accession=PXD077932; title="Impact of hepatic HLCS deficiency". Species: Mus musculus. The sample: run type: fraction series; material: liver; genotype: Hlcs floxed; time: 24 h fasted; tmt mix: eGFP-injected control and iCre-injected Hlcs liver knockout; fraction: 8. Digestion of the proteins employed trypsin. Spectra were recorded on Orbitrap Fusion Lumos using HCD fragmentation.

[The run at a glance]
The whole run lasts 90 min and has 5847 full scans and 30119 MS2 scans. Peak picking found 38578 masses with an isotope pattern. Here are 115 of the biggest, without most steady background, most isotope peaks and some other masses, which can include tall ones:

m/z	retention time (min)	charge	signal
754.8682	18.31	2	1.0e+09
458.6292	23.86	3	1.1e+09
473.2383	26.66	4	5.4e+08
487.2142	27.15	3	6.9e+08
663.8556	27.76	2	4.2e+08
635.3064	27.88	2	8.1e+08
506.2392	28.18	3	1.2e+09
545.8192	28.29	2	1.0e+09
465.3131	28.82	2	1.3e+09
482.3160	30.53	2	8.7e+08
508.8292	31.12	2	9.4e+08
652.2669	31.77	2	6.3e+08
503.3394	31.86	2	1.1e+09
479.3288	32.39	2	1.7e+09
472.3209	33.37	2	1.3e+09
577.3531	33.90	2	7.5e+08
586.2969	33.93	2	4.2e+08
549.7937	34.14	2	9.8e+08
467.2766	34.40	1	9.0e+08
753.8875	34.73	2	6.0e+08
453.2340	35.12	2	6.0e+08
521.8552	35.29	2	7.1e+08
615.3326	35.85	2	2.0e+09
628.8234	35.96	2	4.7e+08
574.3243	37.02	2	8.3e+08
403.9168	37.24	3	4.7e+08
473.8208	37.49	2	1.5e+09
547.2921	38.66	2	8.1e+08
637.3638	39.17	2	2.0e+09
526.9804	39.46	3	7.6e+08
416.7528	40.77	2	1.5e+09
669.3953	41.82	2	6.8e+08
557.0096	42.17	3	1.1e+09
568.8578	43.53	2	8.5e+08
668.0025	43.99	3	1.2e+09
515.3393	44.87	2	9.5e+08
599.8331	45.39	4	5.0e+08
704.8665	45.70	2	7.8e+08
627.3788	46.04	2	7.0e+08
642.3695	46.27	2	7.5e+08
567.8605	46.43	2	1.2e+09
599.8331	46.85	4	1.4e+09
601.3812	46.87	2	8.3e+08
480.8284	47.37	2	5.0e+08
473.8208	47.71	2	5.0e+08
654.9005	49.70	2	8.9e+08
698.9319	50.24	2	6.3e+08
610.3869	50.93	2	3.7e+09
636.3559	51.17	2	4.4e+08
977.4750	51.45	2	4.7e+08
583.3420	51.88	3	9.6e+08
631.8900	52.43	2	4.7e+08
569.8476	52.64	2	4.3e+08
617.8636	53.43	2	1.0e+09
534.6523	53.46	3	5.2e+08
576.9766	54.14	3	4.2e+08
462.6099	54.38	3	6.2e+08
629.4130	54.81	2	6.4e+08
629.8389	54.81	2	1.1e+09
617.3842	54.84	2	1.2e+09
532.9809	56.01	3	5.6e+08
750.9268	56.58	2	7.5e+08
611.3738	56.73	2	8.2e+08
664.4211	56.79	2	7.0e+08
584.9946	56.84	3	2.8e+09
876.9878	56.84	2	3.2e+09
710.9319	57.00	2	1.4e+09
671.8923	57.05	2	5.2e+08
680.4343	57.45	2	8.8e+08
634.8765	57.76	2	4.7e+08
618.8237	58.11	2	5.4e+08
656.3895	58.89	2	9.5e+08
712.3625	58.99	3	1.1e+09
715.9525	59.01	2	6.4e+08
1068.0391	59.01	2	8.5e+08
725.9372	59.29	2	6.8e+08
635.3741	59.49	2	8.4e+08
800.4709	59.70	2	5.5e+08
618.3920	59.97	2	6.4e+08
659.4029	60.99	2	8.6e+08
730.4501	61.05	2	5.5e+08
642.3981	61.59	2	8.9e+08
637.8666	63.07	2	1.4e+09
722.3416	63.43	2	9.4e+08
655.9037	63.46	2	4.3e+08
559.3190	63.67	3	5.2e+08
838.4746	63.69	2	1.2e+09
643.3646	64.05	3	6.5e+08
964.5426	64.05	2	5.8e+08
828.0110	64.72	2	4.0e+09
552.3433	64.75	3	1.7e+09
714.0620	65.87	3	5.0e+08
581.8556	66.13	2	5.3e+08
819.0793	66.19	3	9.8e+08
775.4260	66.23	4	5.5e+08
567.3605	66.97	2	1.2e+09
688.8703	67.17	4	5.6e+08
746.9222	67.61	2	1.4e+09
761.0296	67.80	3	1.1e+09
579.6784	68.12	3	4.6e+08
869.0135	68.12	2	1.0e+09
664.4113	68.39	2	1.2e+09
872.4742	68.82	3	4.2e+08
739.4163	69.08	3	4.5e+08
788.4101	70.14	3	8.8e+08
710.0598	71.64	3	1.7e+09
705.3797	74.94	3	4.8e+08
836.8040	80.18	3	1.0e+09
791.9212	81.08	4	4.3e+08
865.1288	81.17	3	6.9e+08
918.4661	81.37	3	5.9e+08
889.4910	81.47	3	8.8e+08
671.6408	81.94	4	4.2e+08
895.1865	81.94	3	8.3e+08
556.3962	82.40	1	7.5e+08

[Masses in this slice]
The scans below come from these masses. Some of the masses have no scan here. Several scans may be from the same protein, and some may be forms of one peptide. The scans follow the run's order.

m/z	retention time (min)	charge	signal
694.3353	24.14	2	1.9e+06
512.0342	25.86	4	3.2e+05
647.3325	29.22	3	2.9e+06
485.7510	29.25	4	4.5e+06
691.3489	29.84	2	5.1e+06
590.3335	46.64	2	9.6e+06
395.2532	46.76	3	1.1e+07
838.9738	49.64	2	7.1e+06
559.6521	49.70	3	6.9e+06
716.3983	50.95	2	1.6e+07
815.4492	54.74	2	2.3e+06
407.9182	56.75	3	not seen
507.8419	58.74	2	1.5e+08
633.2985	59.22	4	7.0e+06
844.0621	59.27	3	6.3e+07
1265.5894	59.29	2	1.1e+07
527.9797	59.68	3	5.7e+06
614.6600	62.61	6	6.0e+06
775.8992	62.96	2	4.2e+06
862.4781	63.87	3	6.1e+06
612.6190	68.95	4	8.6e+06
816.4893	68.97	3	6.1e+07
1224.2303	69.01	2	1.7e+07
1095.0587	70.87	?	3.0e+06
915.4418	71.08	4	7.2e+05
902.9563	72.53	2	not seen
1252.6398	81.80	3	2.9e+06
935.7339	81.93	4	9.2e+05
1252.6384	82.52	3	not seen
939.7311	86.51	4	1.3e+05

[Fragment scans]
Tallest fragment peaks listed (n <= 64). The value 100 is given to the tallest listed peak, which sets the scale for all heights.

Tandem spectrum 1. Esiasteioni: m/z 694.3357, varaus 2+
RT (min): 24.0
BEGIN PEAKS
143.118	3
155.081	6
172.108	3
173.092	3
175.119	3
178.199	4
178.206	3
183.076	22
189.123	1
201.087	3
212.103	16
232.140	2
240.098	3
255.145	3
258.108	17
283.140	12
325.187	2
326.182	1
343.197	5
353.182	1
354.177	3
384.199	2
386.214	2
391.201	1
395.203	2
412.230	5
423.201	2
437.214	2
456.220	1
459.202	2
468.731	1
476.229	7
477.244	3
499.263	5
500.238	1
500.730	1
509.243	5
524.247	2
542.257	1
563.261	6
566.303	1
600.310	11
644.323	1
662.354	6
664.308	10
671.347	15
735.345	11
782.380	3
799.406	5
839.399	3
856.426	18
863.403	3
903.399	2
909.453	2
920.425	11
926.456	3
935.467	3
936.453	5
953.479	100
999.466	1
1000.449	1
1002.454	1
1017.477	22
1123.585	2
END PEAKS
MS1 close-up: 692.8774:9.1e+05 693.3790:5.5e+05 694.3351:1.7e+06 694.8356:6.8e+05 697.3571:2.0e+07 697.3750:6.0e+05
Explained peaks:
- 173.092: a(2)
- 175.119: y(1)
- 183.076: b(2)-H2O
- 201.087: b(2)
- 232.140: y(2)
- 240.098: b(3)-H2O
- 258.108: b(3)
- 283.140: int PGQ
- 325.187: int GLPG
- 353.182: b(4)-H2O
- 354.177: int PGQA
- 412.230: y(4)-CH4SO
- 423.201: y(8)-H2O++
- 459.202: y(4)-NH3
- 476.229: y(4)
- 477.244: y(10)-CH4SO++
- 499.263: y(5)-CH4SO
- 500.238: y(10)-H2O++
- 500.730: y(10)-NH3++
- 509.243: y(10)++
- 542.257: int PGQATS
- 563.261: y(5)
- 600.310: y(6)-CH4SO
- 664.308: y(6)
- 671.347: y(7)-CH4SO
- 735.345: y(7)
- 799.406: y(8)-CH4SO
- 856.426: y(9)-CH4SO
- 863.403: y(8)
- 903.399: y(9)-NH3
- 920.425: y(9)
- 953.479: y(10)-CH4SO
- 999.466: y(10)-H2O
- 1000.449: y(10)-NH3
- 1017.477: y(10)
- 1123.585: y(12)-CH4SO
Sequence: EAGLPGQATSPM(ox)GR
Estimated confidence: 95%
Source protein: Atypical kinase COQ8A, mitochondrial (Coq8a, Q60936)

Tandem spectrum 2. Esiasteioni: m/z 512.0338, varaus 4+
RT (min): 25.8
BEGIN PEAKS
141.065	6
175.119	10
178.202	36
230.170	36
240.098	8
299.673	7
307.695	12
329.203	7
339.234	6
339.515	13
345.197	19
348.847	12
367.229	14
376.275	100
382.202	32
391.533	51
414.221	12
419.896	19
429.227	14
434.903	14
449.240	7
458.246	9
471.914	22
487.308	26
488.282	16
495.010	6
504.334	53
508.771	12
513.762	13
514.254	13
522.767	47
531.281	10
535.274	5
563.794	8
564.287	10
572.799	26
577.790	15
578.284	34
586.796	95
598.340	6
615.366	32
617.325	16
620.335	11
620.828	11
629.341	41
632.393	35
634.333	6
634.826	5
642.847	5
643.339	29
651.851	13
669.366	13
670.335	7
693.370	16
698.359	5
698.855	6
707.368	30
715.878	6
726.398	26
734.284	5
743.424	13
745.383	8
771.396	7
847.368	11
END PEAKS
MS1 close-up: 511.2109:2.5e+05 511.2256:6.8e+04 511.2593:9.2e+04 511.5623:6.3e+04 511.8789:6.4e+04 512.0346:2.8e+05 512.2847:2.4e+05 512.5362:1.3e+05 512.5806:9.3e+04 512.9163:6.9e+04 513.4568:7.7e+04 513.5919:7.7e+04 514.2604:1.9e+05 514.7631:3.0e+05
Explained peaks:
- 230.170: whole tag
- 329.203: b(3)++
- 345.197: b(1)
- 348.847: b(6)+++
- 376.275: y(1)
- 391.533: b(7)+++
- 429.227: b(8)+++
- 449.240: b(5)-H2O++
- 458.246: b(5)++
- 471.914: b(9)+++
- 487.308: y(2)-NH3
- 504.334: y(2)
- 513.762: b(6)-H2O++
- 514.254: b(6)-NH3++
- 522.767: b(6)++
- 577.790: b(7)-H2O++
- 578.284: b(7)-NH3++
- 586.796: b(7)++
- 615.366: y(3)-NH3
- 632.393: y(3)
- 634.333: b(8)-H2O++
- 634.826: b(8)-NH3++
- 643.339: b(8)++
- 698.359: b(9)-H2O++
- 698.855: b(9)-NH3++
- 707.368: b(9)++
- 743.424: y(4)-NH3
- 771.396: b(10)++
Sequence: (tmt)-DRREEEQLQQQK(tmt)
Estimated confidence: 99%
Source protein: Ubiquitin carboxyl-terminal hydrolase 8 (Usp8, Q80U87)

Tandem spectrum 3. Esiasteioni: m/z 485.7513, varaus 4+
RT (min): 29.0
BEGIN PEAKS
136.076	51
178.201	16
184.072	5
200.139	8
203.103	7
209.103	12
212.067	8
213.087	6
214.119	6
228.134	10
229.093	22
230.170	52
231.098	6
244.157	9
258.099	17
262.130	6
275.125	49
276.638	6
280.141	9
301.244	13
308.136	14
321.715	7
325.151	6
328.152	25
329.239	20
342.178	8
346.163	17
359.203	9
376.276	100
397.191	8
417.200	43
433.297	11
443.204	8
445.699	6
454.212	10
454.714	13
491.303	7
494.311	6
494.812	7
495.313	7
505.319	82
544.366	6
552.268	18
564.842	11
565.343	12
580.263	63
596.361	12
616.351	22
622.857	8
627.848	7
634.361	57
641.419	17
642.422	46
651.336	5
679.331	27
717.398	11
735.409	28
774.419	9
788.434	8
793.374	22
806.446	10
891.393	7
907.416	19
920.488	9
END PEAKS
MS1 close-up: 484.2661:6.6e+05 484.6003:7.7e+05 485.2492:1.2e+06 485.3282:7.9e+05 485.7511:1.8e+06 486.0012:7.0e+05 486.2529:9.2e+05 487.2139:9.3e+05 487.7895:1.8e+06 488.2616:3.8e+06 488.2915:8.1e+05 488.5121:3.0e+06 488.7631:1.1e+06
Explained peaks:
- 136.076: immonium Y
- 200.139: int NL-CO
- 203.103: int TE-CO
- 209.103: b(4)++
- 213.087: int TE-H2O
- 214.119: int VN
- 228.134: int NL
- 229.093: int NN
- 230.170: whole tag
- 231.098: int TE
- 244.157: y(2)-H2O++
- 275.125: b(2)
- 280.141: int HAA
- 328.152: b(3)-H2O
- 342.178: int NNL
- 346.163: b(3)
- 359.203: y(4)-H2O++
- 376.276: y(1)
- 397.191: b(7)++
- 417.200: b(4)
- 443.204: int HAAY
- 445.699: b(8)-NH3++
- 454.212: b(8)++
- 505.319: y(2)
- 552.268: a(5)
- 580.263: b(5)
- 616.351: y(3)-H2O
- 634.361: y(3)
- 651.336: a(6)
- 679.331: b(6)
- 717.398: y(4)-H2O
- 735.409: y(4)
- 788.434: y(5)-H2O
- 793.374: b(7)
- 806.446: y(5)
- 907.416: b(8)
- 920.488: y(6)
Sequence: HHAAYVNNLNATEEK(tmt)
Estimated confidence: 99%
Source protein: Superoxide dismutase [Mn], mitochondrial (Sod2, P09671)

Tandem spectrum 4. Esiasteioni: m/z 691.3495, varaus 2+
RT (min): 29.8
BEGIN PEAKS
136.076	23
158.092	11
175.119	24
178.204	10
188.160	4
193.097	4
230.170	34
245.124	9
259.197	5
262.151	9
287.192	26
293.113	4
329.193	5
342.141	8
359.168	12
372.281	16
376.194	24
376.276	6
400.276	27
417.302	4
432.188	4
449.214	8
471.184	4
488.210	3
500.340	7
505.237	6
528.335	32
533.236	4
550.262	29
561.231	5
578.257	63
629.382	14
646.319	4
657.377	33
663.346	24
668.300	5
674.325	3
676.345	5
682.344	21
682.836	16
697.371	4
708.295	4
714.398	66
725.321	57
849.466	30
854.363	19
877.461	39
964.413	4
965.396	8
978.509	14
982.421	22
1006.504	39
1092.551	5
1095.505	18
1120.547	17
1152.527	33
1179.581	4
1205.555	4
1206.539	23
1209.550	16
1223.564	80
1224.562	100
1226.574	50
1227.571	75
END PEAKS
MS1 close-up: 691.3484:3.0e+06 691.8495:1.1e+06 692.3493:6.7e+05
Explained peaks:
- 136.076: immonium Y
- 158.092: y(1)-NH3
- 175.119: y(1)
- 230.170: whole tag
- 245.124: y(2)-NH3
- 259.197: a(1)
- 262.151: y(2)
- 287.192: b(1)
- 293.113: int YE
- 359.168: y(3)-NH3
- 372.281: a(2)
- 376.194: y(3)
- 400.276: b(2)
- 488.210: y(4)-NH3
- 500.340: a(3)
- 505.237: y(4)
- 528.335: b(3)
- 629.382: a(4)
- 657.377: b(4)
- 668.300: y(5)
- 682.344: prec-H2O++
- 682.836: prec-NH3++
- 697.371: b(5)-NH3
- 708.295: y(6)-NH3
- 714.398: b(5)
- 725.321: y(6)
- 849.466: a(6)
- 854.363: y(7)
- 877.461: b(6)
- 964.413: y(8)-H2O
- 965.396: y(8)-NH3
- 978.509: a(7)
- 982.421: y(8)
- 1006.504: b(7)
- 1092.551: a(8)
- 1095.505: y(9)
- 1120.547: b(8)
Sequence: (tmt)-GLQEGYENSR
Estimated confidence: 99%
Source protein: (E3-independent) E2 ubiquitin-conjugating enzyme UBE2O (Ube2o, Q6ZPJ3)

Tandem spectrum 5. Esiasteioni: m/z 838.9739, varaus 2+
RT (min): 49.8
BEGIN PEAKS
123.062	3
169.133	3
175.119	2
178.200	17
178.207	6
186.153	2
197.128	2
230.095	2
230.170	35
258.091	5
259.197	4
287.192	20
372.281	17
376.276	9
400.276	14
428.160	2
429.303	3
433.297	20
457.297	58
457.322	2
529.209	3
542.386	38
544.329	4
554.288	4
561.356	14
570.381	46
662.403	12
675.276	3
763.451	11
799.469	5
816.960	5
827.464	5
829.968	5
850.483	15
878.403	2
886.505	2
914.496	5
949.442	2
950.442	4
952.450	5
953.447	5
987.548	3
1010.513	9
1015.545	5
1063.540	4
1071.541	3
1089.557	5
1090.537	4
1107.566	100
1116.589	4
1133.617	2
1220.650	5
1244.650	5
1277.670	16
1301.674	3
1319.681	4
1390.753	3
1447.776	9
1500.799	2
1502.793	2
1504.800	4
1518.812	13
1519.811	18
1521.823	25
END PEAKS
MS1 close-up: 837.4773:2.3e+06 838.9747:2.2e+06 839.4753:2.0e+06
Explained peaks:
- 230.095: int PC(cam)-CO
- 230.170: whole tag
- 258.091: int PC(cam)
- 259.197: a(1)
- 287.192: b(1)
- 372.281: a(2)
- 376.276: y(1)
- 400.276: b(2)
- 429.303: a(3)
- 433.297: y(2)
- 457.297: b(3)
- 542.386: a(4)
- 544.329: y(3)-NH3
- 554.288: y(8)++
- 561.356: y(3)
- 570.381: b(4)
- 662.403: y(4)
- 675.276: int PC(cam)STTQ
- 763.451: y(5)
- 799.469: a(6)
- 827.464: b(6)
- 829.968: prec-H2O++
- 850.483: y(6)
- 886.505: a(7)
- 914.496: b(7)
- 987.548: a(8)
- 1010.513: y(7)
- 1015.545: b(8)
- 1089.557: y(8)-H2O
- 1090.537: y(8)-NH3
- 1107.566: y(8)
- 1116.589: b(9)
- 1220.650: y(9)
- 1244.650: b(10)
- 1277.670: y(10)
- 1301.674: b(11)
- 1390.753: y(11)
Sequence: (tmt)-GIGLPC(cam)STTQGK(tmt)
Estimated confidence: 99%
Source protein: Alpha-mannosidase 2 (Man2a1, P27046)

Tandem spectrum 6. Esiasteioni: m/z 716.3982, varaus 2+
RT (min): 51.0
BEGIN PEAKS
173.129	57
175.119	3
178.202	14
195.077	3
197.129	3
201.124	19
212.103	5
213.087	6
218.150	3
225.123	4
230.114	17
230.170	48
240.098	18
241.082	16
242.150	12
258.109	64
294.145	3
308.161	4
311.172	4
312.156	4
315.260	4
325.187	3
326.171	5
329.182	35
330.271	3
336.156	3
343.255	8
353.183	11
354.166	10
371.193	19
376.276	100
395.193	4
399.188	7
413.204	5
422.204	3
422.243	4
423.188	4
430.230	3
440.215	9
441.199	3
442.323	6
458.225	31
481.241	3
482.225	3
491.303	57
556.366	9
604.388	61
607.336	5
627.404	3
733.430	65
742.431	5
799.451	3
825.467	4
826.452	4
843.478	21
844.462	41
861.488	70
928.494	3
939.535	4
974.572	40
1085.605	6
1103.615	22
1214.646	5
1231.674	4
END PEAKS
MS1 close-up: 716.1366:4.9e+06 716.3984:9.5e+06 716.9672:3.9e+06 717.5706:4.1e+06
Explained peaks:
- 173.129: a(2)
- 201.124: b(2)
- 230.114: int QE-CO
- 230.170: whole tag
- 240.098: int QE-H2O
- 242.150: int IQ
- 258.109: int QE
- 311.172: b(3)-H2O
- 312.156: b(3)-NH3
- 329.182: b(3)
- 353.183: int IQE-H2O
- 371.193: int IQE
- 376.276: y(1)
- 422.243: y(5)-H2O++
- 430.230: a(4)
- 440.215: b(4)-H2O
- 441.199: b(4)-NH3
- 458.225: b(4)
- 491.303: y(2)
- 604.388: y(3)
- 607.336: y(8)-H2O++
- 733.430: y(4)
- 843.478: y(5)-H2O
- 844.462: y(5)-NH3
- 861.488: y(5)
- 974.572: y(6)
- 1085.605: y(7)-H2O
- 1103.615: y(7)
- 1214.646: y(8)-NH3
- 1231.674: y(8)
Sequence: SIQEIQELDK(tmt)
Estimated confidence: 99%
Source protein: Rho GDP-dissociation inhibitor 1 (Arhgdia, Q99PT1)

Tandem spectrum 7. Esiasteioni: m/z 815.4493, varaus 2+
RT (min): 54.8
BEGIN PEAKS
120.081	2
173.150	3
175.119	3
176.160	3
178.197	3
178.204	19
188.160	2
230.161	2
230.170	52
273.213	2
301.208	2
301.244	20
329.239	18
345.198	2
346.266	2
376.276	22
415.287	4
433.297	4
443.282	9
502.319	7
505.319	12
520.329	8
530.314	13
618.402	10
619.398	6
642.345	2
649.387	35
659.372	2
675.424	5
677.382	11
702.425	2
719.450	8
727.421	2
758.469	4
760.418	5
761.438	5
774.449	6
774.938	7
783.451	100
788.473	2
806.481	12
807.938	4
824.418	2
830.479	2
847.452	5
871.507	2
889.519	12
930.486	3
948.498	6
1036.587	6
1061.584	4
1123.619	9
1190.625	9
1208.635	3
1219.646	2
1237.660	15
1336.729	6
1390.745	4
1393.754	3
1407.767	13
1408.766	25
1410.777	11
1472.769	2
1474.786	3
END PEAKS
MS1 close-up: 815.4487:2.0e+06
Explained peaks:
- 120.081: immonium F
- 230.170: whole tag
- 301.244: a(1)
- 329.239: b(1)
- 376.276: y(1)
- 415.287: a(2)
- 443.282: b(2)
- 502.319: a(3)
- 505.319: y(2)
- 530.314: b(3)
- 618.402: y(3)
- 649.387: a(4)
- 659.372: b(4)-H2O
- 677.382: b(4)
- 702.425: y(4)-NH3
- 719.450: y(4)
- 760.418: b(5)-CH4SO
- 783.451: prec-CH4SO++
- 788.473: y(5)-H2O
- 806.481: y(5)
- 824.418: b(5)
- 847.452: b(6)-CH4SO
- 889.519: y(6)-CH4SO
- 948.498: b(7)-CH4SO
- 1036.587: y(7)-CH4SO
- 1061.584: b(8)-CH4SO
- 1123.619: y(8)-CH4SO
- 1190.625: b(9)-CH4SO
- 1237.660: y(9)-CH4SO
Sequence: (tmt)-VNSFM(ox)STLEK(tmt)
Estimated confidence: 99%
Source protein: Apolipoprotein A-IV (Apoa4, P06728)

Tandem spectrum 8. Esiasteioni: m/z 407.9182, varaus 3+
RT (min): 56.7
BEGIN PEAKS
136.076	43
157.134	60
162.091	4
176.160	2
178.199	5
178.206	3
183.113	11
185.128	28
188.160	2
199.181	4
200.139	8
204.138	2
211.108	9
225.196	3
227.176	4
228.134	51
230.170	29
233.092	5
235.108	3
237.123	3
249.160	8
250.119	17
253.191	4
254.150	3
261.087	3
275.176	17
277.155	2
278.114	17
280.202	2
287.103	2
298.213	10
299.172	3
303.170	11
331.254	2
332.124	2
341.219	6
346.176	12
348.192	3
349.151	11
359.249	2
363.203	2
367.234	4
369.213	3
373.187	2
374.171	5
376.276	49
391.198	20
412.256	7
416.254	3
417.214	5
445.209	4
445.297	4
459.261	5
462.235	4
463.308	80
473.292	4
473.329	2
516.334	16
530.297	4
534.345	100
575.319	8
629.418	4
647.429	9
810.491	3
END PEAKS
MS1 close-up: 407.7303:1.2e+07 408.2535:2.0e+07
Explained peaks:
- 136.076: immonium Y
- 157.134: a(2)
- 185.128: b(2)
- 199.181: int IL-CO
- 200.139: int LN-CO
- 227.176: int IL
- 228.134: int LN
- 230.170: whole tag
- 249.160: int YI-CO
- 250.119: int NY-CO
- 277.155: int YI
- 278.114: int NY
- 280.202: b(3)-H2O
- 298.213: b(3)
- 341.219: int ILN
- 348.192: int YIA
- 359.249: y(1)-NH3
- 376.276: y(1)
- 391.198: int LNY
- 412.256: b(4)
- 445.297: y(2)-H2O
- 462.235: int NYIA
- 463.308: y(2)
- 516.334: y(3)-H2O
- 534.345: y(3)
- 575.319: b(5)
- 629.418: y(4)-H2O
- 647.429: y(4)
- 810.491: y(5)
Sequence: AILNYIASK(tmt)
Estimated confidence: 99%
Source protein: Glutathione S-transferase A3 (Gsta3, P30115)

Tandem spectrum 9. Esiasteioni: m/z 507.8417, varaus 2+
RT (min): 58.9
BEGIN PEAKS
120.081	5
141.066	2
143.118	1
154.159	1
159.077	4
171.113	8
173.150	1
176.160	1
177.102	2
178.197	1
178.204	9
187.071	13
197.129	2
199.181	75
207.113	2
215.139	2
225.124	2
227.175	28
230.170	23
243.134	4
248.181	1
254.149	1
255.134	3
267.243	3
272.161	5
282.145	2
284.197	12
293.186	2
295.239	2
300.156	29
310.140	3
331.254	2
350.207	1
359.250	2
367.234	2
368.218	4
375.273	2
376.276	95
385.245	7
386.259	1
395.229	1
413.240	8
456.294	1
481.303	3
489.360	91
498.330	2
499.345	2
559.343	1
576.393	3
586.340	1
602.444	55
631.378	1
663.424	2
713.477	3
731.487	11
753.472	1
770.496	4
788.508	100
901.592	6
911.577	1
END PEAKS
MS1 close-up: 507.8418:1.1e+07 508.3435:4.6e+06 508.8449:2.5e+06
Explained peaks:
- 143.118: int IG-CO
- 159.077: int GE-CO
- 171.113: int IG
- 187.071: int GE
- 199.181: a(2)
- 215.139: int EL-CO
- 225.124: int EL-H2O
- 227.175: b(2)
- 230.170: whole tag
- 243.134: int EL
- 282.145: int IGE-H2O
- 284.197: b(3)
- 300.156: int IGE
- 359.250: y(1)-NH3
- 376.276: y(1)
- 385.245: a(4)
- 395.229: b(4)-H2O
- 413.240: b(4)
- 489.360: y(2)
- 602.444: y(3)
- 713.477: y(4)-H2O
- 731.487: y(4)
- 770.496: y(5)-H2O
- 788.508: y(5)
- 901.592: y(6)
Sequence: IIGELLK(tmt)
Estimated confidence: 65%
Other possibilities: LLGELLK(tmt) (35%)
Source protein: T-complex protein 1 subunit zeta (Cct6a, P80317) (or a close relative)

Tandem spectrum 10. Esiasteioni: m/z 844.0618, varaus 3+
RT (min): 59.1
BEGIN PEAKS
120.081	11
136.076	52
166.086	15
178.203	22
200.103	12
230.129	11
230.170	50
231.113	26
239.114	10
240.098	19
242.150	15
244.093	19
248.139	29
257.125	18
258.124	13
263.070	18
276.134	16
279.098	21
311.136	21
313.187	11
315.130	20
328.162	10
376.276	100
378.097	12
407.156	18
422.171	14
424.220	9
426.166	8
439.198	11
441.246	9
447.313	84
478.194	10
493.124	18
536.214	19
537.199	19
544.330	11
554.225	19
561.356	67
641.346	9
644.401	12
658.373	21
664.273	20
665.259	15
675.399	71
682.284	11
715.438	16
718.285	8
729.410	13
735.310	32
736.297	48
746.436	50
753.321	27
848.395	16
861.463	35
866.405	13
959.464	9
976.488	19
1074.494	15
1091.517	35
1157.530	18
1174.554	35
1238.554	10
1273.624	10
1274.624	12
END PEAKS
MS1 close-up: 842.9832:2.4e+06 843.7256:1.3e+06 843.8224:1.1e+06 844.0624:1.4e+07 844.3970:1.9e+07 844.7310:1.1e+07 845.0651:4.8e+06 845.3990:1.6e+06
Explained peaks:
- 120.081: immonium F
- 136.076: immonium Y
- 200.103: int QA
- 230.170: whole tag
- 242.150: int LQ
- 244.093: int DQ
- 248.139: a(2)
- 257.125: int QQ
- 258.124: b(2)-H2O
- 263.070: int M(ox)D
- 276.134: b(2)
- 279.098: int YD
- 313.187: int QAL
- 315.130: int DQA
- 328.162: int QQA
- 376.276: y(1)
- 378.097: int M(ox)DD
- 407.156: int YDQ
- 422.171: b(3)-NH3
- 426.166: int FYD
- 439.198: b(3)
- 441.246: int QALQ
- 447.313: y(2)
- 478.194: int YDQA
- 493.124: int M(ox)DDD
- 536.214: b(4)-H2O
- 537.199: b(4)-NH3
- 544.330: y(3)-NH3
- 554.225: b(4)
- 561.356: y(3)
- 658.373: y(4)-NH3
- 664.273: b(5)-H2O
- 665.259: b(5)-NH3
- 675.399: y(4)
- 682.284: b(5)
- 729.410: y(5)-NH3
- 735.310: b(6)-H2O
- 736.297: b(6)-NH3
- 746.436: y(5)
- 753.321: b(6)
- 848.395: b(7)-H2O
- 861.463: y(6)
- 866.405: b(7)
- 959.464: y(7)-NH3
- 976.488: y(7)
- 1074.494: y(8)-NH3
- 1091.517: y(8)
- 1174.554: y(9)-CH4SO
- 1238.554: y(9)
- 1273.624: y(10)-CH4SO
- 1274.624: b(11)-H2O
Sequence: QFYDQALQQAVM(ox)DDDANNAK(tmt)
Estimated confidence: 99%
Source protein: CD81 antigen (Cd81, P35762)

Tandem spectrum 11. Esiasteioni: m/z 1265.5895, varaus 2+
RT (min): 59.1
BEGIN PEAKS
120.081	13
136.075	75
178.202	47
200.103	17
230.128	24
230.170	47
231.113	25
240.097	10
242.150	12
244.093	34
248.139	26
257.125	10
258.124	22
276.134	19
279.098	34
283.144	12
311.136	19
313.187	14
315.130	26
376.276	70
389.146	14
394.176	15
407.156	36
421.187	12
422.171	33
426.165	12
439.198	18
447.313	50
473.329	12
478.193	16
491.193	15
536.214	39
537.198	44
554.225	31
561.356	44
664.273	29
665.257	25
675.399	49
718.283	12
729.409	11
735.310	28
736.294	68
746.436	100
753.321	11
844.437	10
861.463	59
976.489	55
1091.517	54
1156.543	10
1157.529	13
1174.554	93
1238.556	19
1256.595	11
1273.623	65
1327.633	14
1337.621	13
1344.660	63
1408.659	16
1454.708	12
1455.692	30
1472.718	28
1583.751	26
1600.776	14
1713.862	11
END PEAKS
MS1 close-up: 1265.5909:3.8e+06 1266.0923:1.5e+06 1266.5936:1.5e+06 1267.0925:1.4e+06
Same neutral mass as scan 10, in a different charge state and at about the same time. Recurring here: that scan's y(2), y(3), y(4), y(5), y(6), y(7), y(8) and y(9).
Explained peaks:
- 120.081: immonium F
- 136.075: immonium Y
- 200.103: int QA
- 230.170: whole tag
- 242.150: int LQ
- 244.093: int DQ
- 248.139: a(2)
- 257.125: int QQ
- 258.124: b(2)-H2O
- 276.134: b(2)
- 279.098: int YD
- 313.187: int QAL
- 315.130: int DQA
- 376.276: y(1)
- 407.156: int YDQ
- 421.187: b(3)-H2O
- 422.171: b(3)-NH3
- 426.165: int FYD
- 439.198: b(3)
- 447.313: y(2)
- 478.193: int YDQA
- 536.214: b(4)-H2O
- 537.198: b(4)-NH3
- 554.225: b(4)
- 561.356: y(3)
- 664.273: b(5)-H2O
- 665.257: b(5)-NH3
- 675.399: y(4)
- 729.409: y(5)-NH3
- 735.310: b(6)-H2O
- 736.294: b(6)-NH3
- 746.436: y(5)
- 753.321: b(6)
- 844.437: y(6)-NH3
- 861.463: y(6)
- 976.489: y(7)
- 1091.517: y(8)
- 1174.554: y(9)-CH4SO
- 1238.556: y(9)
- 1256.595: prec-H2O++
- 1273.623: y(10)-CH4SO
- 1337.621: y(10)
- 1344.660: y(11)-CH4SO
- 1408.659: y(11)
- 1472.718: y(12)-CH4SO
- 1600.776: y(13)-CH4SO
- 1713.862: y(14)-CH4SO
Sequence: QFYDQALQQAVM(ox)DDDANNAK(tmt)
Estimated confidence: 99%
Source protein: CD81 antigen (Cd81, P35762)

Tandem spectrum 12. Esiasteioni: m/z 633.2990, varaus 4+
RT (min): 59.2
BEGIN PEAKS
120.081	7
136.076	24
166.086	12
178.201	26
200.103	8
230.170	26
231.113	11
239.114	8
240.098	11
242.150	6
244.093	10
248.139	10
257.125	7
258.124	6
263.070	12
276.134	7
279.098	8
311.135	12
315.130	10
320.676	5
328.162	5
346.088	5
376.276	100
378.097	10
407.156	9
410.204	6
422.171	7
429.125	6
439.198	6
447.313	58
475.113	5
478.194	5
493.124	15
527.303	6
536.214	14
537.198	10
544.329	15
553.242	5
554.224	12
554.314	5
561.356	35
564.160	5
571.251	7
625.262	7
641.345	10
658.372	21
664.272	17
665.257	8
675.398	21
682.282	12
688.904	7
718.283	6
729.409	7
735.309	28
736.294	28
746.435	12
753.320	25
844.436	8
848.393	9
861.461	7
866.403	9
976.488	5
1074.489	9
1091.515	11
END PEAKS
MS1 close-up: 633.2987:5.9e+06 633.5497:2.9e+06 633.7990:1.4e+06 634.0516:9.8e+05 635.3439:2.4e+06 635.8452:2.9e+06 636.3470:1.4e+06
Same neutral mass as scan 11, at another charge and at about the same time. Shared peaks include that scan's y(1), y(2), y(3), y(4), y(5), y(6), y(7) and y(8).
Explained peaks:
- 120.081: immonium F
- 136.076: immonium Y
- 200.103: int QA
- 230.170: whole tag
- 242.150: int LQ
- 244.093: int DQ
- 248.139: a(2)
- 257.125: int QQ
- 258.124: b(2)-H2O
- 263.070: int M(ox)D
- 276.134: b(2)
- 279.098: int YD
- 315.130: int DQA
- 328.162: int QQA
- 346.088: int DDD
- 376.276: y(1)
- 378.097: int M(ox)DD
- 407.156: int YDQ
- 422.171: b(3)-NH3
- 439.198: b(3)
- 447.313: y(2)
- 478.194: int YDQA
- 493.124: int M(ox)DDD
- 536.214: b(4)-H2O
- 537.198: b(4)-NH3
- 544.329: y(3)-NH3
- 554.224: b(4)
- 561.356: y(3)
- 658.372: y(4)-NH3
- 664.272: b(5)-H2O
- 665.257: b(5)-NH3
- 675.398: y(4)
- 682.282: b(5)
- 729.409: y(5)-NH3
- 735.309: b(6)-H2O
- 736.294: b(6)-NH3
- 746.435: y(5)
- 753.320: b(6)
- 844.436: y(6)-NH3
- 848.393: b(7)-H2O
- 861.461: y(6)
- 866.403: b(7)
- 976.488: y(7)
- 1074.489: y(8)-NH3
- 1091.515: y(8)
Sequence: QFYDQALQQAVM(ox)DDDANNAK(tmt)
Estimated confidence: 99%
Source protein: CD81 antigen (Cd81, P35762)

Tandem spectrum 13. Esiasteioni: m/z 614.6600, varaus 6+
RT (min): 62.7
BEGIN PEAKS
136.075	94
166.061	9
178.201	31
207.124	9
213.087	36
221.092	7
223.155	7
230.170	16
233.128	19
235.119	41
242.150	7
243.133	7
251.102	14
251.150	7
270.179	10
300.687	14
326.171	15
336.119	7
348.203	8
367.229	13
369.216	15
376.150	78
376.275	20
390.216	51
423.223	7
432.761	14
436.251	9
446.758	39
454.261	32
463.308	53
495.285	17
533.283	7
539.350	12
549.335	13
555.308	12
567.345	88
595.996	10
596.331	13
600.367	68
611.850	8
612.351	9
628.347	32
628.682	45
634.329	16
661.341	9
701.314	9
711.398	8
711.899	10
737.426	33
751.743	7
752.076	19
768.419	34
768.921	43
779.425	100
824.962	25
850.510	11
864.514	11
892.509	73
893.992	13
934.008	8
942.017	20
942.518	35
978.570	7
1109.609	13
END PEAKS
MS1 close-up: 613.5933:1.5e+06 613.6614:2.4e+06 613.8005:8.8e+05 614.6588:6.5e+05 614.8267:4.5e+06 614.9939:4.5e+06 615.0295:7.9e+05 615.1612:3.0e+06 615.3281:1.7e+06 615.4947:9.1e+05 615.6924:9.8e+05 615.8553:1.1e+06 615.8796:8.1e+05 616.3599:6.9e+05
Explained peaks:
- 136.075: immonium Y
- 207.124: int PH-CO
- 213.087: int PD
- 221.092: int YG
- 223.155: y(2)-H2O++
- 230.170: whole tag
- 235.119: int PH
- 242.150: int QI
- 243.133: int LE
- 251.150: int HI
- 300.687: y(3)++
- 326.171: int LPD
- 336.119: int DYG
- 348.203: int PHI
- 367.229: b(1)
- 369.216: y(4)++
- 376.150: int PYD
- 376.275: y(1)
- 390.216: b(5)++
- 423.223: int PDLP
- 436.251: b(2)-H2O
- 446.758: b(6)++
- 454.261: b(2)
- 463.308: y(2)
- 495.285: b(7)++
- 533.283: int PHINA
- 539.350: a(3)
- 549.335: b(3)-H2O
- 555.308: y(7)++
- 567.345: b(3)
- 595.996: y(13)+++
- 596.331: y(13)+++ isotope
- 600.367: y(3)
- 611.850: y(8)++
- 612.351: y(8)++ isotope
- 628.347: y(14)+++
- 628.682: y(14)+++ isotope
- 634.329: b(9)++
- 661.341: int PHINAQ
- 701.314: int PDLPYD
- 711.398: y(10)++
- 711.899: y(10)++ isotope
- 737.426: y(4)
- 751.743: y(18)+++
- 768.419: y(11)++
- 768.921: y(11)++ isotope
- 779.425: b(5)
- 824.962: y(12)++
- 850.510: y(5)
- 864.514: a(6)
- 892.509: b(6)
- 942.017: y(14)++
- 942.518: y(14)++ isotope
- 978.570: y(6)
- 1109.609: y(7)
Sequence: (tmt)-HSLPDLPYDYGALEPHINAQIMQLHHSK(tmt)
Estimated confidence: 99%
Source protein: Superoxide dismutase [Mn], mitochondrial (Sod2, P09671)

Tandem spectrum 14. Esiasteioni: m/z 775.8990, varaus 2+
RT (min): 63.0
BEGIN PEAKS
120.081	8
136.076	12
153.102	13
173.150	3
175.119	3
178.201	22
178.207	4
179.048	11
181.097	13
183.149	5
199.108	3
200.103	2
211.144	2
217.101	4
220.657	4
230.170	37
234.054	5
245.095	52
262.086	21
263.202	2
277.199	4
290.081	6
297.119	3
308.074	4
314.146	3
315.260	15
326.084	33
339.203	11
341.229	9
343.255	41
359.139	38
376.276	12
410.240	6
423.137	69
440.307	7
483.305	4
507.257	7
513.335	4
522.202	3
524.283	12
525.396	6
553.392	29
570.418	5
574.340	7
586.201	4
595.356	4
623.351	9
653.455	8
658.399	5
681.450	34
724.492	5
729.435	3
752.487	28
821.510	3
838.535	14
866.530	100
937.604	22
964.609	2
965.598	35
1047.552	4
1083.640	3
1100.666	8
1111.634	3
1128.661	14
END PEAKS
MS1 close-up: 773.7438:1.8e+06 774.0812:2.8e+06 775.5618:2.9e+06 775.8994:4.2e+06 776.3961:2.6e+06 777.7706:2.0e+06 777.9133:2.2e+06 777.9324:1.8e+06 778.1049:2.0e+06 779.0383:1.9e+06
Explained peaks:
- 136.076: immonium Y
- 179.048: y(1)
- 183.149: int PL-CO
- 200.103: int QA
- 211.144: int PL
- 217.101: int PM(ox)-CO
- 230.170: whole tag
- 245.095: int PM(ox)
- 262.086: y(2)-CH4SO
- 308.074: y(2)-H2O
- 314.146: int QAN
- 315.260: a(1)
- 326.084: y(2)
- 339.203: int PLQ
- 343.255: b(1)
- 359.139: y(3)-CH4SO
- 410.240: int PLQA
- 423.137: y(3)
- 440.307: b(2)
- 522.202: y(4)-CH4SO
- 524.283: int PLQAN
- 525.396: a(3)
- 553.392: b(3)
- 586.201: y(4)
- 623.351: int PLQANV
- 653.455: a(4)
- 681.450: b(4)
- 724.492: a(5)
- 752.487: b(5)
- 838.535: a(6)
- 866.530: b(6)
- 937.604: a(7)
- 965.598: b(7)
- 1100.666: a(8)
- 1111.634: b(8)-NH3
- 1128.661: b(8)
Sequence: (tmt)-LPLQANVYPM(ox)C(cam)
Estimated confidence: 99%
Source protein: Alpha-mannosidase 2 (Man2a1, P27046)

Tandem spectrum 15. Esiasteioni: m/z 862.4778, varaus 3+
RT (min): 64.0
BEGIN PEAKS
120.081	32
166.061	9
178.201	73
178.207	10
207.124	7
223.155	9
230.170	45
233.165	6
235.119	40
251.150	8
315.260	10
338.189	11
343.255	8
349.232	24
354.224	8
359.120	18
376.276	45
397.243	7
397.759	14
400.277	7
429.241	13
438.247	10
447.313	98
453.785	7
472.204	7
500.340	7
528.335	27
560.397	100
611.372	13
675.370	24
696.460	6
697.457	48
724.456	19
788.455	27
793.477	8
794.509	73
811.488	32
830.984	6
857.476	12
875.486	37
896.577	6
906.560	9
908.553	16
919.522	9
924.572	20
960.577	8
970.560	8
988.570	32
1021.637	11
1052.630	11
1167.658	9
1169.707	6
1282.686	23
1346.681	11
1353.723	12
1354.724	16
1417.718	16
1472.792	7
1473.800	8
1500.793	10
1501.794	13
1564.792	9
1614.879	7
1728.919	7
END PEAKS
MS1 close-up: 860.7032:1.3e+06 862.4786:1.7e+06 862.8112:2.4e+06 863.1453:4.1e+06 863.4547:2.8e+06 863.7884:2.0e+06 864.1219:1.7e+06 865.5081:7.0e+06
Explained peaks:
- 120.081: immonium F
- 207.124: int PH-CO
- 223.155: int HL-CO
- 230.170: whole tag
- 235.119: int PH
- 251.150: int HL
- 315.260: a(1)
- 343.255: b(1)
- 349.232: y(4)++
- 359.120: int QDD
- 376.276: y(1)
- 397.759: y(5)++
- 400.277: b(2)
- 447.313: y(2)
- 472.204: int IQDD
- 500.340: a(3)
- 528.335: b(3)
- 560.397: y(3)
- 611.372: b(4)-CH4SO
- 675.370: b(4)
- 697.457: y(4)
- 724.456: b(5)-CH4SO
- 788.455: b(5)
- 794.509: y(5)
- 811.488: b(6)-CH4SO
- 857.476: b(6)-H2O
- 875.486: b(6)
- 908.553: y(6)
- 924.572: b(7)-CH4SO
- 960.577: a(7)
- 970.560: b(7)-H2O
- 988.570: b(7)
- 1021.637: y(7)
- 1052.630: b(8)-CH4SO
- 1167.658: b(9)-CH4SO
- 1282.686: b(10)-CH4SO
- 1346.681: b(10)
- 1353.723: b(11)-CH4SO
- 1354.724: b(11)-CH4SO isotope
- 1417.718: b(11)
- 1500.793: b(12)-CH4SO
- 1501.794: b(12)-CH4SO isotope
- 1564.792: b(12)
Sequence: (tmt)-LGQM(ox)LSIQDDAFINPHLAK(tmt)
Estimated confidence: 99%
Source protein: Atypical kinase COQ8A, mitochondrial (Coq8a, Q60936)

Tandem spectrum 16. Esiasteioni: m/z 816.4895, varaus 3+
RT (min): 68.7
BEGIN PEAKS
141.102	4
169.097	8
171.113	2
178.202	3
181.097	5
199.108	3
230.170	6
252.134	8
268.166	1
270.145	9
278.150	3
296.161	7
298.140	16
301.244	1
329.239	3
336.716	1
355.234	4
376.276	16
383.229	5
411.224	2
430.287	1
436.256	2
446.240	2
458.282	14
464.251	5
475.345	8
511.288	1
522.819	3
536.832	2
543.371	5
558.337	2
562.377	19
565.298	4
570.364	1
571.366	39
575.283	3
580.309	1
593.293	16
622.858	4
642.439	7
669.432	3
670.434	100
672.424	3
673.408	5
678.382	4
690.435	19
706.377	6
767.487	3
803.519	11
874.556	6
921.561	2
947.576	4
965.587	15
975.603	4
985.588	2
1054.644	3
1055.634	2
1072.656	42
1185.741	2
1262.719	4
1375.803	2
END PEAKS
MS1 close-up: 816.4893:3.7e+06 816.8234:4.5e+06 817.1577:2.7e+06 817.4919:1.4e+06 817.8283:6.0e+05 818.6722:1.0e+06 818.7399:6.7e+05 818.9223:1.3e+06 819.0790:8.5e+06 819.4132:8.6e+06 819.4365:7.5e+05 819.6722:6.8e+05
Explained peaks:
- 141.102: int PA-CO
- 169.097: int PA
- 171.113: int PT-CO
- 181.097: int PT-H2O
- 199.108: int PT
- 230.170: whole tag
- 252.134: int TPA-H2O
- 270.145: int TPA
- 278.150: int PPT-H2O
- 296.161: int PPT
- 298.140: int PAE
- 301.244: a(1)
- 329.239: b(1)
- 336.716: y(4)-H2O++
- 376.276: y(1)
- 383.229: int IPTA
- 411.224: int PAEI
- 430.287: a(2)
- 458.282: b(2)
- 464.251: int PPTPA
- 475.345: y(2)
- 511.288: int PTAIQ
- 536.832: y(8)++
- 543.371: a(3)
- 562.377: y(3)
- 571.366: b(3)
- 593.293: int PPTPAE
- 642.439: a(4)
- 670.434: b(4)
- 672.424: y(4)-H2O
- 673.408: y(4)-NH3
- 690.435: y(4)
- 767.487: b(5)
- 803.519: y(5)
- 874.556: y(6)
- 947.576: b(7)-H2O
- 965.587: b(7)
- 975.603: y(7)
- 1054.644: y(8)-H2O
- 1055.634: y(8)-NH3
- 1072.656: y(8)
- 1185.741: y(9)
- 1262.719: b(10)
- 1375.803: b(11)
Sequence: (tmt)-VELVPPTPAEIPTAIQSVK(tmt)
Estimated confidence: 99%
Source protein: ATP synthase F(0) complex subunit g, mitochondrial (Atp5mg, Q9CPQ8)

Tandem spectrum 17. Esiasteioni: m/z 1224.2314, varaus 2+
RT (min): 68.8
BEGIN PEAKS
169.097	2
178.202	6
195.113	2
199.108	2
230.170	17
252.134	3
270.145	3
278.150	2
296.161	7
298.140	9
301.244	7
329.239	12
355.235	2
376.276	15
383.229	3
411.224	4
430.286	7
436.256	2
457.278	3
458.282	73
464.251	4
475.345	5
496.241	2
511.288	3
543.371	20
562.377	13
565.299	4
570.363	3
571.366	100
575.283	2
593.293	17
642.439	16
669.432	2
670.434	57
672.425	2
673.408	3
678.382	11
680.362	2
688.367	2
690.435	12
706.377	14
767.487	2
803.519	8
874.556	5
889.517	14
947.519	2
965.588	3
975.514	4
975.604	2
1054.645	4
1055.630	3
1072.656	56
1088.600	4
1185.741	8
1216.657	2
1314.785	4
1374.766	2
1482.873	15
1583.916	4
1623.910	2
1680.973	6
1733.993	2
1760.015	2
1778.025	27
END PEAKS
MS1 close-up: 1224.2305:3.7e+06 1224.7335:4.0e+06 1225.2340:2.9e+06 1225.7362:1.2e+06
Same neutral mass as scan 16, in a different charge state and at about the same time. Shared peaks include that scan's y(2), y(3), y(4), y(5), y(6), y(7), y(8) and y(9).
Explained peaks:
- 169.097: int PA
- 195.113: int PP
- 199.108: int PT
- 230.170: whole tag
- 252.134: int TPA-H2O
- 270.145: int TPA
- 278.150: int PPT-H2O
- 296.161: int PPT
- 298.140: int PAE
- 301.244: a(1)
- 329.239: b(1)
- 376.276: y(1)
- 383.229: int IPTA
- 411.224: int PAEI
- 430.286: a(2)
- 458.282: b(2)
- 464.251: int PPTPA
- 475.345: y(2)
- 496.241: int PTPAE
- 511.288: int PTAIQ
- 543.371: a(3)
- 562.377: y(3)
- 571.366: b(3)
- 593.293: int PPTPAE
- 642.439: a(4)
- 670.434: b(4)
- 672.425: y(4)-H2O
- 673.408: y(4)-NH3
- 690.435: y(4)
- 767.487: b(5)
- 803.519: y(5)
- 874.556: y(6)
- 889.517: y(15)++
- 965.588: b(7)
- 975.604: y(7)
- 1054.645: y(8)-H2O
- 1055.630: y(8)-NH3
- 1072.656: y(8)
- 1185.741: y(9)
- 1314.785: y(10)
- 1482.873: y(12)
- 1583.916: y(13)
- 1680.973: y(14)
- 1760.015: y(15)-H2O
- 1778.025: y(15)
Sequence: (tmt)-VELVPPTPAEIPTAIQSVK(tmt)
Estimated confidence: 99%
Source protein: ATP synthase F(0) complex subunit g, mitochondrial (Atp5mg, Q9CPQ8)

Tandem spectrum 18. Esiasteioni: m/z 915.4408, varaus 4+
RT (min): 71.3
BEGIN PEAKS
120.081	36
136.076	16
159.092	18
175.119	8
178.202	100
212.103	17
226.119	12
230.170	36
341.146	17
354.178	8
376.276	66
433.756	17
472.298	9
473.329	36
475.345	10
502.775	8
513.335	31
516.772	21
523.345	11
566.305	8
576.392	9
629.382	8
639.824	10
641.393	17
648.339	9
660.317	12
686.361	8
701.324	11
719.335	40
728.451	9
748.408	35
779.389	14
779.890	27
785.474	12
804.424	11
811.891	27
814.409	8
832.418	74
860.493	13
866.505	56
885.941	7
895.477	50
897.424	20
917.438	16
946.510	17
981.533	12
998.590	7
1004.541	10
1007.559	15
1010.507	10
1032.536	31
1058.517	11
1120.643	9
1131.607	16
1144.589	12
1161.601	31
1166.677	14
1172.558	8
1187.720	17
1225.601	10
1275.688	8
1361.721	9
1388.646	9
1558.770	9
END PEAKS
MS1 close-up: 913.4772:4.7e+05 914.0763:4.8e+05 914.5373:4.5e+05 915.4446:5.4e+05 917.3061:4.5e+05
Explained peaks:
- 120.081: immonium F
- 136.076: immonium Y
- 159.092: immonium W
- 212.103: int PN
- 226.119: int PQ
- 230.170: whole tag
- 341.146: int DPQ
- 354.178: int PQQ
- 376.276: y(1)
- 433.756: y(5)++
- 472.298: b(2)
- 513.335: y(2)
- 516.772: b(6)++
- 566.305: b(7)++
- 639.824: b(8)++
- 641.393: y(3)
- 748.408: b(4)
- 811.891: b(11)++
- 866.505: y(5)
- 895.477: b(5)
- 917.438: b(13)++
- 981.533: y(6)
- 1004.541: a(6)
- 1032.536: b(6)
- 1131.607: b(7)
- 1144.589: y(7)
- 1558.770: b(11)-CH4SO
Sequence: (tmt)-ELFEFHVM(ox)QTDPNWSNFFYDPQQHK(tmt)
Estimated confidence: 99%
Source protein: Atypical kinase COQ8A, mitochondrial (Coq8a, Q60936)

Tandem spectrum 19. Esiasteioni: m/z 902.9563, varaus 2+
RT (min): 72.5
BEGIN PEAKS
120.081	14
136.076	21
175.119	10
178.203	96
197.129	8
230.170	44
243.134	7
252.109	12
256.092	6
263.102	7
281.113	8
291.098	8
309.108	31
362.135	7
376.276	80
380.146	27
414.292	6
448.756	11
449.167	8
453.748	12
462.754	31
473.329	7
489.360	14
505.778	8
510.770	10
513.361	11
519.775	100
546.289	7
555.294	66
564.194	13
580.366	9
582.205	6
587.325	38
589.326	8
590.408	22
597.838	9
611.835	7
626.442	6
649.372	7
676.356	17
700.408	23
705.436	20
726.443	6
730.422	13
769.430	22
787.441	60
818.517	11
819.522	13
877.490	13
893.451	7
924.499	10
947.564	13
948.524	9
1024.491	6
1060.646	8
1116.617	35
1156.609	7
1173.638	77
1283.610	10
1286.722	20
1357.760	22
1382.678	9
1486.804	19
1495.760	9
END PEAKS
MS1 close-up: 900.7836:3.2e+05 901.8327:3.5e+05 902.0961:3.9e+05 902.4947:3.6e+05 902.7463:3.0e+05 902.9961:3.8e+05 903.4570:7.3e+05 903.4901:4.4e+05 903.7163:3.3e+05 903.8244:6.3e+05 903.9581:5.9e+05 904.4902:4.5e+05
Explained peaks: none made
Sequence: not identified

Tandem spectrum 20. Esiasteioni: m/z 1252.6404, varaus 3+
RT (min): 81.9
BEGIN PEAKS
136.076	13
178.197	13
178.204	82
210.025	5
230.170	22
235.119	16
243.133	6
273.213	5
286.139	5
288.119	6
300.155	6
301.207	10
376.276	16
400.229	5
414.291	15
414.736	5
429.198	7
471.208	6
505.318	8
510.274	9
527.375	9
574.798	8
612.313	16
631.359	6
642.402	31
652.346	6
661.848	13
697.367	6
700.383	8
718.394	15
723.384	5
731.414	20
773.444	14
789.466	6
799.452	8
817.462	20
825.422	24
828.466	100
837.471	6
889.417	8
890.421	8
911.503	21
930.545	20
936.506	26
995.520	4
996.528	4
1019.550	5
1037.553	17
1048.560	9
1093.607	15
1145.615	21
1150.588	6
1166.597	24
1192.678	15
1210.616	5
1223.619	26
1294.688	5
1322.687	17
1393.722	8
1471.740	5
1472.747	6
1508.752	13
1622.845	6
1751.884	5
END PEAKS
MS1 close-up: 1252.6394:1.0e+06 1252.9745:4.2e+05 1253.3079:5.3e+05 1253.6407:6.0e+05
Explained peaks:
- 136.076: immonium Y
- 230.170: whole tag
- 235.119: int PH
- 243.133: int LE
- 273.213: a(1)
- 286.139: int EGV
- 288.119: int TEG
- 300.155: int ADL
- 301.207: b(1)
- 376.276: y(1)
- 414.291: b(2)
- 414.736: y(5)++
- 429.198: int ADLE
- 505.318: y(2)
- 527.375: b(3)
- 642.402: b(4)
- 731.414: y(4)
- 773.444: b(5)
- 828.466: y(5)
- 911.503: y(6)-CH4SO
- 936.506: b(6)
- 1019.550: b(7)-H2O
- 1037.553: b(7)
- 1048.560: y(7)-CH4SO
- 1145.615: y(8)-CH4SO
- 1166.597: b(8)
- 1223.619: b(9)
- 1294.688: a(10)
- 1322.687: b(10)
- 1393.722: b(11)
- 1471.740: y(10)-CH4SO
- 1472.747: y(10)-CH4SO isotope
- 1508.752: b(12)
Sequence: (tmt)-AIIDMYTEGVADLEIMILYYPHM(ox)PPEEK(tmt)
Estimated confidence: 60%
Other possibilities: (tmt)-AIIDMYTEGVADLEIM(ox)ILYYPHMPPEEK(tmt) (40%)
Source protein: Glutathione S-transferase A3 (Gsta3, P30115)

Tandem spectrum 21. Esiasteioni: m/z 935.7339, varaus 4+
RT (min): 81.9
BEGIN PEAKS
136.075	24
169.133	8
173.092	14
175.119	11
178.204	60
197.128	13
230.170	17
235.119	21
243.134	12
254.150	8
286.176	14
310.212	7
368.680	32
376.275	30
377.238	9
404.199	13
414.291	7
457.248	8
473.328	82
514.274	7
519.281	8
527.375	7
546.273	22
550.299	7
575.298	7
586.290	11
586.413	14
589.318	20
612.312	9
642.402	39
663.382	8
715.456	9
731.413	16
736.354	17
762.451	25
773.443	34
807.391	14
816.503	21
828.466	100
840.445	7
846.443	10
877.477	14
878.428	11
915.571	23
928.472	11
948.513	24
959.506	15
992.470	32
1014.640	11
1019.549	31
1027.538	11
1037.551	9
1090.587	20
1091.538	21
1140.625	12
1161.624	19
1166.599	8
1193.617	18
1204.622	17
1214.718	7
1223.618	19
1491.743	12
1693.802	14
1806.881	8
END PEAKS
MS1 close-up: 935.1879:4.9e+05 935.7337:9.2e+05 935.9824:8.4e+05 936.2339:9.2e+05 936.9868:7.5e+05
Explained peaks:
- 136.075: immonium Y
- 230.170: whole tag
- 376.275: y(1)
- 414.291: b(2)
- 527.375: b(3)
- 642.402: b(4)
- 731.413: y(4)
- 773.443: b(5)
- 828.466: y(5)
- 959.506: y(6)
- 1019.549: b(7)-H2O
- 1037.551: b(7)
- 1166.599: b(8)
- 1193.617: y(8)
- 1223.618: b(9)
Sequence: (tmt)-AIIDMYTEGVADLEIMILYYPHMPPEEK(tmt)
Estimated confidence: 90%
Source protein: Glutathione S-transferase A3 (Gsta3, P30115)

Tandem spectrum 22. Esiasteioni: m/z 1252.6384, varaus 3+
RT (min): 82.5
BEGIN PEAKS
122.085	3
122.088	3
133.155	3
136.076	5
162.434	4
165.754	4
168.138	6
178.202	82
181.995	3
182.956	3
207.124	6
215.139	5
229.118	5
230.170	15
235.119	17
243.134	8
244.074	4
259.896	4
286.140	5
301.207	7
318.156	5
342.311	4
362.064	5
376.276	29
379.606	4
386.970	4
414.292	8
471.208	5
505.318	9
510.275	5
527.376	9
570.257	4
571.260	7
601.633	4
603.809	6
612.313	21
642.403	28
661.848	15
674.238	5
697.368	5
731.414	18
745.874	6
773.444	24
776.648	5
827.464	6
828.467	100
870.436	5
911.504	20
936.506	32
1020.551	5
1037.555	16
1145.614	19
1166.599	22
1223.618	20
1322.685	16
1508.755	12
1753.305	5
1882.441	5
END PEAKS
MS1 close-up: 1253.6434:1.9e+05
Relative to scan 21, the neutral mass is about 15.99 Da heavier. Shared peaks include that scan's b(4), b(5), b(7), b(8), b(9), y(1), y(4) and y(5).
Explained peaks:
- 136.076: immonium Y
- 207.124: int PH-CO
- 215.139: int LE-CO
- 229.118: int ID
- 230.170: whole tag
- 235.119: int PH
- 243.134: int LE
- 286.140: int EGV
- 301.207: b(1)
- 376.276: y(1)
- 414.292: b(2)
- 505.318: y(2)
- 527.376: b(3)
- 642.403: b(4)
- 731.414: y(4)
- 773.444: b(5)
- 828.467: y(5)
- 911.504: y(6)-CH4SO
- 936.506: b(6)
- 1037.555: b(7)
- 1145.614: y(8)-CH4SO
- 1166.599: b(8)
- 1223.618: b(9)
- 1322.685: b(10)
- 1508.755: b(12)
Sequence: (tmt)-AIIDMYTEGVADLEIMILYYPHM(ox)PPEEK(tmt)
Estimated confidence: 55%
Other possibilities: (tmt)-AIIDMYTEGVADLEIM(ox)ILYYPHMPPEEK(tmt) (40%)
Source protein: Glutathione S-transferase A3 (Gsta3, P30115)

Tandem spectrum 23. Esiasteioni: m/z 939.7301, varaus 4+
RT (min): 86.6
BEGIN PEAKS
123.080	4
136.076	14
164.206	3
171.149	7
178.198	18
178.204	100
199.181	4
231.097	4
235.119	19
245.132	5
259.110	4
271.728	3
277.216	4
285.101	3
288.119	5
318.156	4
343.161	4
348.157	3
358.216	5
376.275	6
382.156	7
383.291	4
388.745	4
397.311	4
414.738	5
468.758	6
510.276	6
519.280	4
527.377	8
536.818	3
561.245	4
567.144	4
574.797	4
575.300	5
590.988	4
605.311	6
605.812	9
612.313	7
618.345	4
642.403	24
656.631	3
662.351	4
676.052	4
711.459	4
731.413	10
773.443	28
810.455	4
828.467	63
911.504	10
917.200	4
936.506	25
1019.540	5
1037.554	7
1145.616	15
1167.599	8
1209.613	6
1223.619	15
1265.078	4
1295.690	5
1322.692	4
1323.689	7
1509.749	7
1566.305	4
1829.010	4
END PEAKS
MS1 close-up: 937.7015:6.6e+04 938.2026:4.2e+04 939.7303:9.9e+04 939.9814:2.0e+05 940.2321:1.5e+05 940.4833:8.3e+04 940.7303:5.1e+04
Relative to scan 21, the neutral mass is about 15.98 Da heavier. Recurring here: that scan's b(3), b(4), b(5), b(7), b(9), y(1), y(4) and y(5). Moved by the same mass: that scan's y(8) to 1209.613.
Explained peaks:
- 136.076: immonium Y
- 288.119: int TEG
- 343.161: int GVAD
- 358.216: int IMI
- 376.275: y(1)
- 382.156: int PHM(ox)
- 414.738: y(5)++
- 527.377: b(3)
- 561.245: int YYPH
- 605.311: y(8)++
- 605.812: y(8)++ isotope
- 642.403: b(4)
- 731.413: y(4)
- 773.443: b(5)
- 810.455: y(5)-H2O
- 828.467: y(5)
- 911.504: y(6)-CH4SO
- 936.506: b(6)
- 1019.540: b(7)-H2O
- 1037.554: b(7)
- 1145.616: y(8)-CH4SO
- 1209.613: y(8)
- 1223.619: b(9)
- 1322.692: b(10)
Sequence: (tmt)-AIIDMYTEGVADLEIMILYYPHM(ox)PPEEK(tmt)
Estimated confidence: 90%
Source protein: Glutathione S-transferase A3 (Gsta3, P30115)

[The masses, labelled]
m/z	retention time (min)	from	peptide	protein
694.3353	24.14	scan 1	EAGLPGQATSPM(ox)GR	Coq8a
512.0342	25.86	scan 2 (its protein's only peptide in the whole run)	(tmt)-DRREEEQLQQQK(tmt)	Usp8 (rests on one peptide)
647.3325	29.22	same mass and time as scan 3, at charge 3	HHAAYVNNLNATEEK(tmt)	Sod2
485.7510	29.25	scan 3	HHAAYVNNLNATEEK(tmt)	Sod2
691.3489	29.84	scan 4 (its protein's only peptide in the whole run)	(tmt)-GLQEGYENSR	Ube2o (rests on one peptide)
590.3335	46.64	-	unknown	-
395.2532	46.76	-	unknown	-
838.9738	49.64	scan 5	(tmt)-GIGLPC(cam)STTQGK(tmt)	Man2a1
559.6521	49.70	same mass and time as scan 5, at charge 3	(tmt)-GIGLPC(cam)STTQGK(tmt)	Man2a1
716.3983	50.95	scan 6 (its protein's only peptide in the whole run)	SIQEIQELDK(tmt)	Arhgdia (rests on one peptide)
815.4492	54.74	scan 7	(tmt)-VNSFM(ox)STLEK(tmt)	Apoa4
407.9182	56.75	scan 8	AILNYIASK(tmt)	Gsta3
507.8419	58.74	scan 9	IIGELLK(tmt) (I or L uncertain)	Cct6a (or a close relative)
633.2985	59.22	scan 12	QFYDQALQQAVM(ox)DDDANNAK(tmt)	Cd81
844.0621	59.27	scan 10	QFYDQALQQAVM(ox)DDDANNAK(tmt)	Cd81
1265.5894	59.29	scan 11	QFYDQALQQAVM(ox)DDDANNAK(tmt)	Cd81
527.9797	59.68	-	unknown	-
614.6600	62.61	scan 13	(tmt)-HSLPDLPYDYGALEPHINAQIMQLHHSK(tmt)	Sod2
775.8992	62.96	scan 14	(tmt)-LPLQANVYPM(ox)C(cam)	Man2a1
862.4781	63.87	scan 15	(tmt)-LGQM(ox)LSIQDDAFINPHLAK(tmt)	Coq8a
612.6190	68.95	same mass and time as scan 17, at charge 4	(tmt)-VELVPPTPAEIPTAIQSVK(tmt)	Atp5mg
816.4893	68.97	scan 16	(tmt)-VELVPPTPAEIPTAIQSVK(tmt)	Atp5mg
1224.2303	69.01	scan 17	(tmt)-VELVPPTPAEIPTAIQSVK(tmt)	Atp5mg
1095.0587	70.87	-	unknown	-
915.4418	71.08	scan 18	(tmt)-ELFEFHVM(ox)QTDPNWSNFFYDPQQHK(tmt)	Coq8a
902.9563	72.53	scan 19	unknown	-
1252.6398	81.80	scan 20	(tmt)-AIIDMYTEGVADLEIMILYYPHM(ox)PPEEK(tmt) (site uncertain)	Gsta3
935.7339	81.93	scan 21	(tmt)-AIIDMYTEGVADLEIMILYYPHMPPEEK(tmt)	Gsta3
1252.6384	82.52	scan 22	(tmt)-AIIDMYTEGVADLEIMILYYPHM(ox)PPEEK(tmt) (site uncertain)	Gsta3
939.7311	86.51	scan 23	(tmt)-AIIDMYTEGVADLEIMILYYPHM(ox)PPEEK(tmt)	Gsta3

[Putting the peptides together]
- Scans 1, 15 and 18: 3 peptides of Atypical kinase COQ8A, mitochondrial (Coq8a, Q60936). These scans cover residues 124-137, 274-292 and 475-499 of its 645 residues.
- Scans 3 and 13: 2 peptides of Superoxide dismutase [Mn], mitochondrial (Sod2, P09671). These scans cover residues 26-68 of its 222 residues.
- Scans 5 and 14: 2 peptides of Alpha-mannosidase 2 (Man2a1, P27046). These scans cover residues 911-921 and 1087-1098 of its 1150 residues.
- Scans 8, 20, 21, 22 and 23: 2 peptides of Glutathione S-transferase A3 (Gsta3, P30115). These scans cover residues 70-78 and 90-117 of its 221 residues.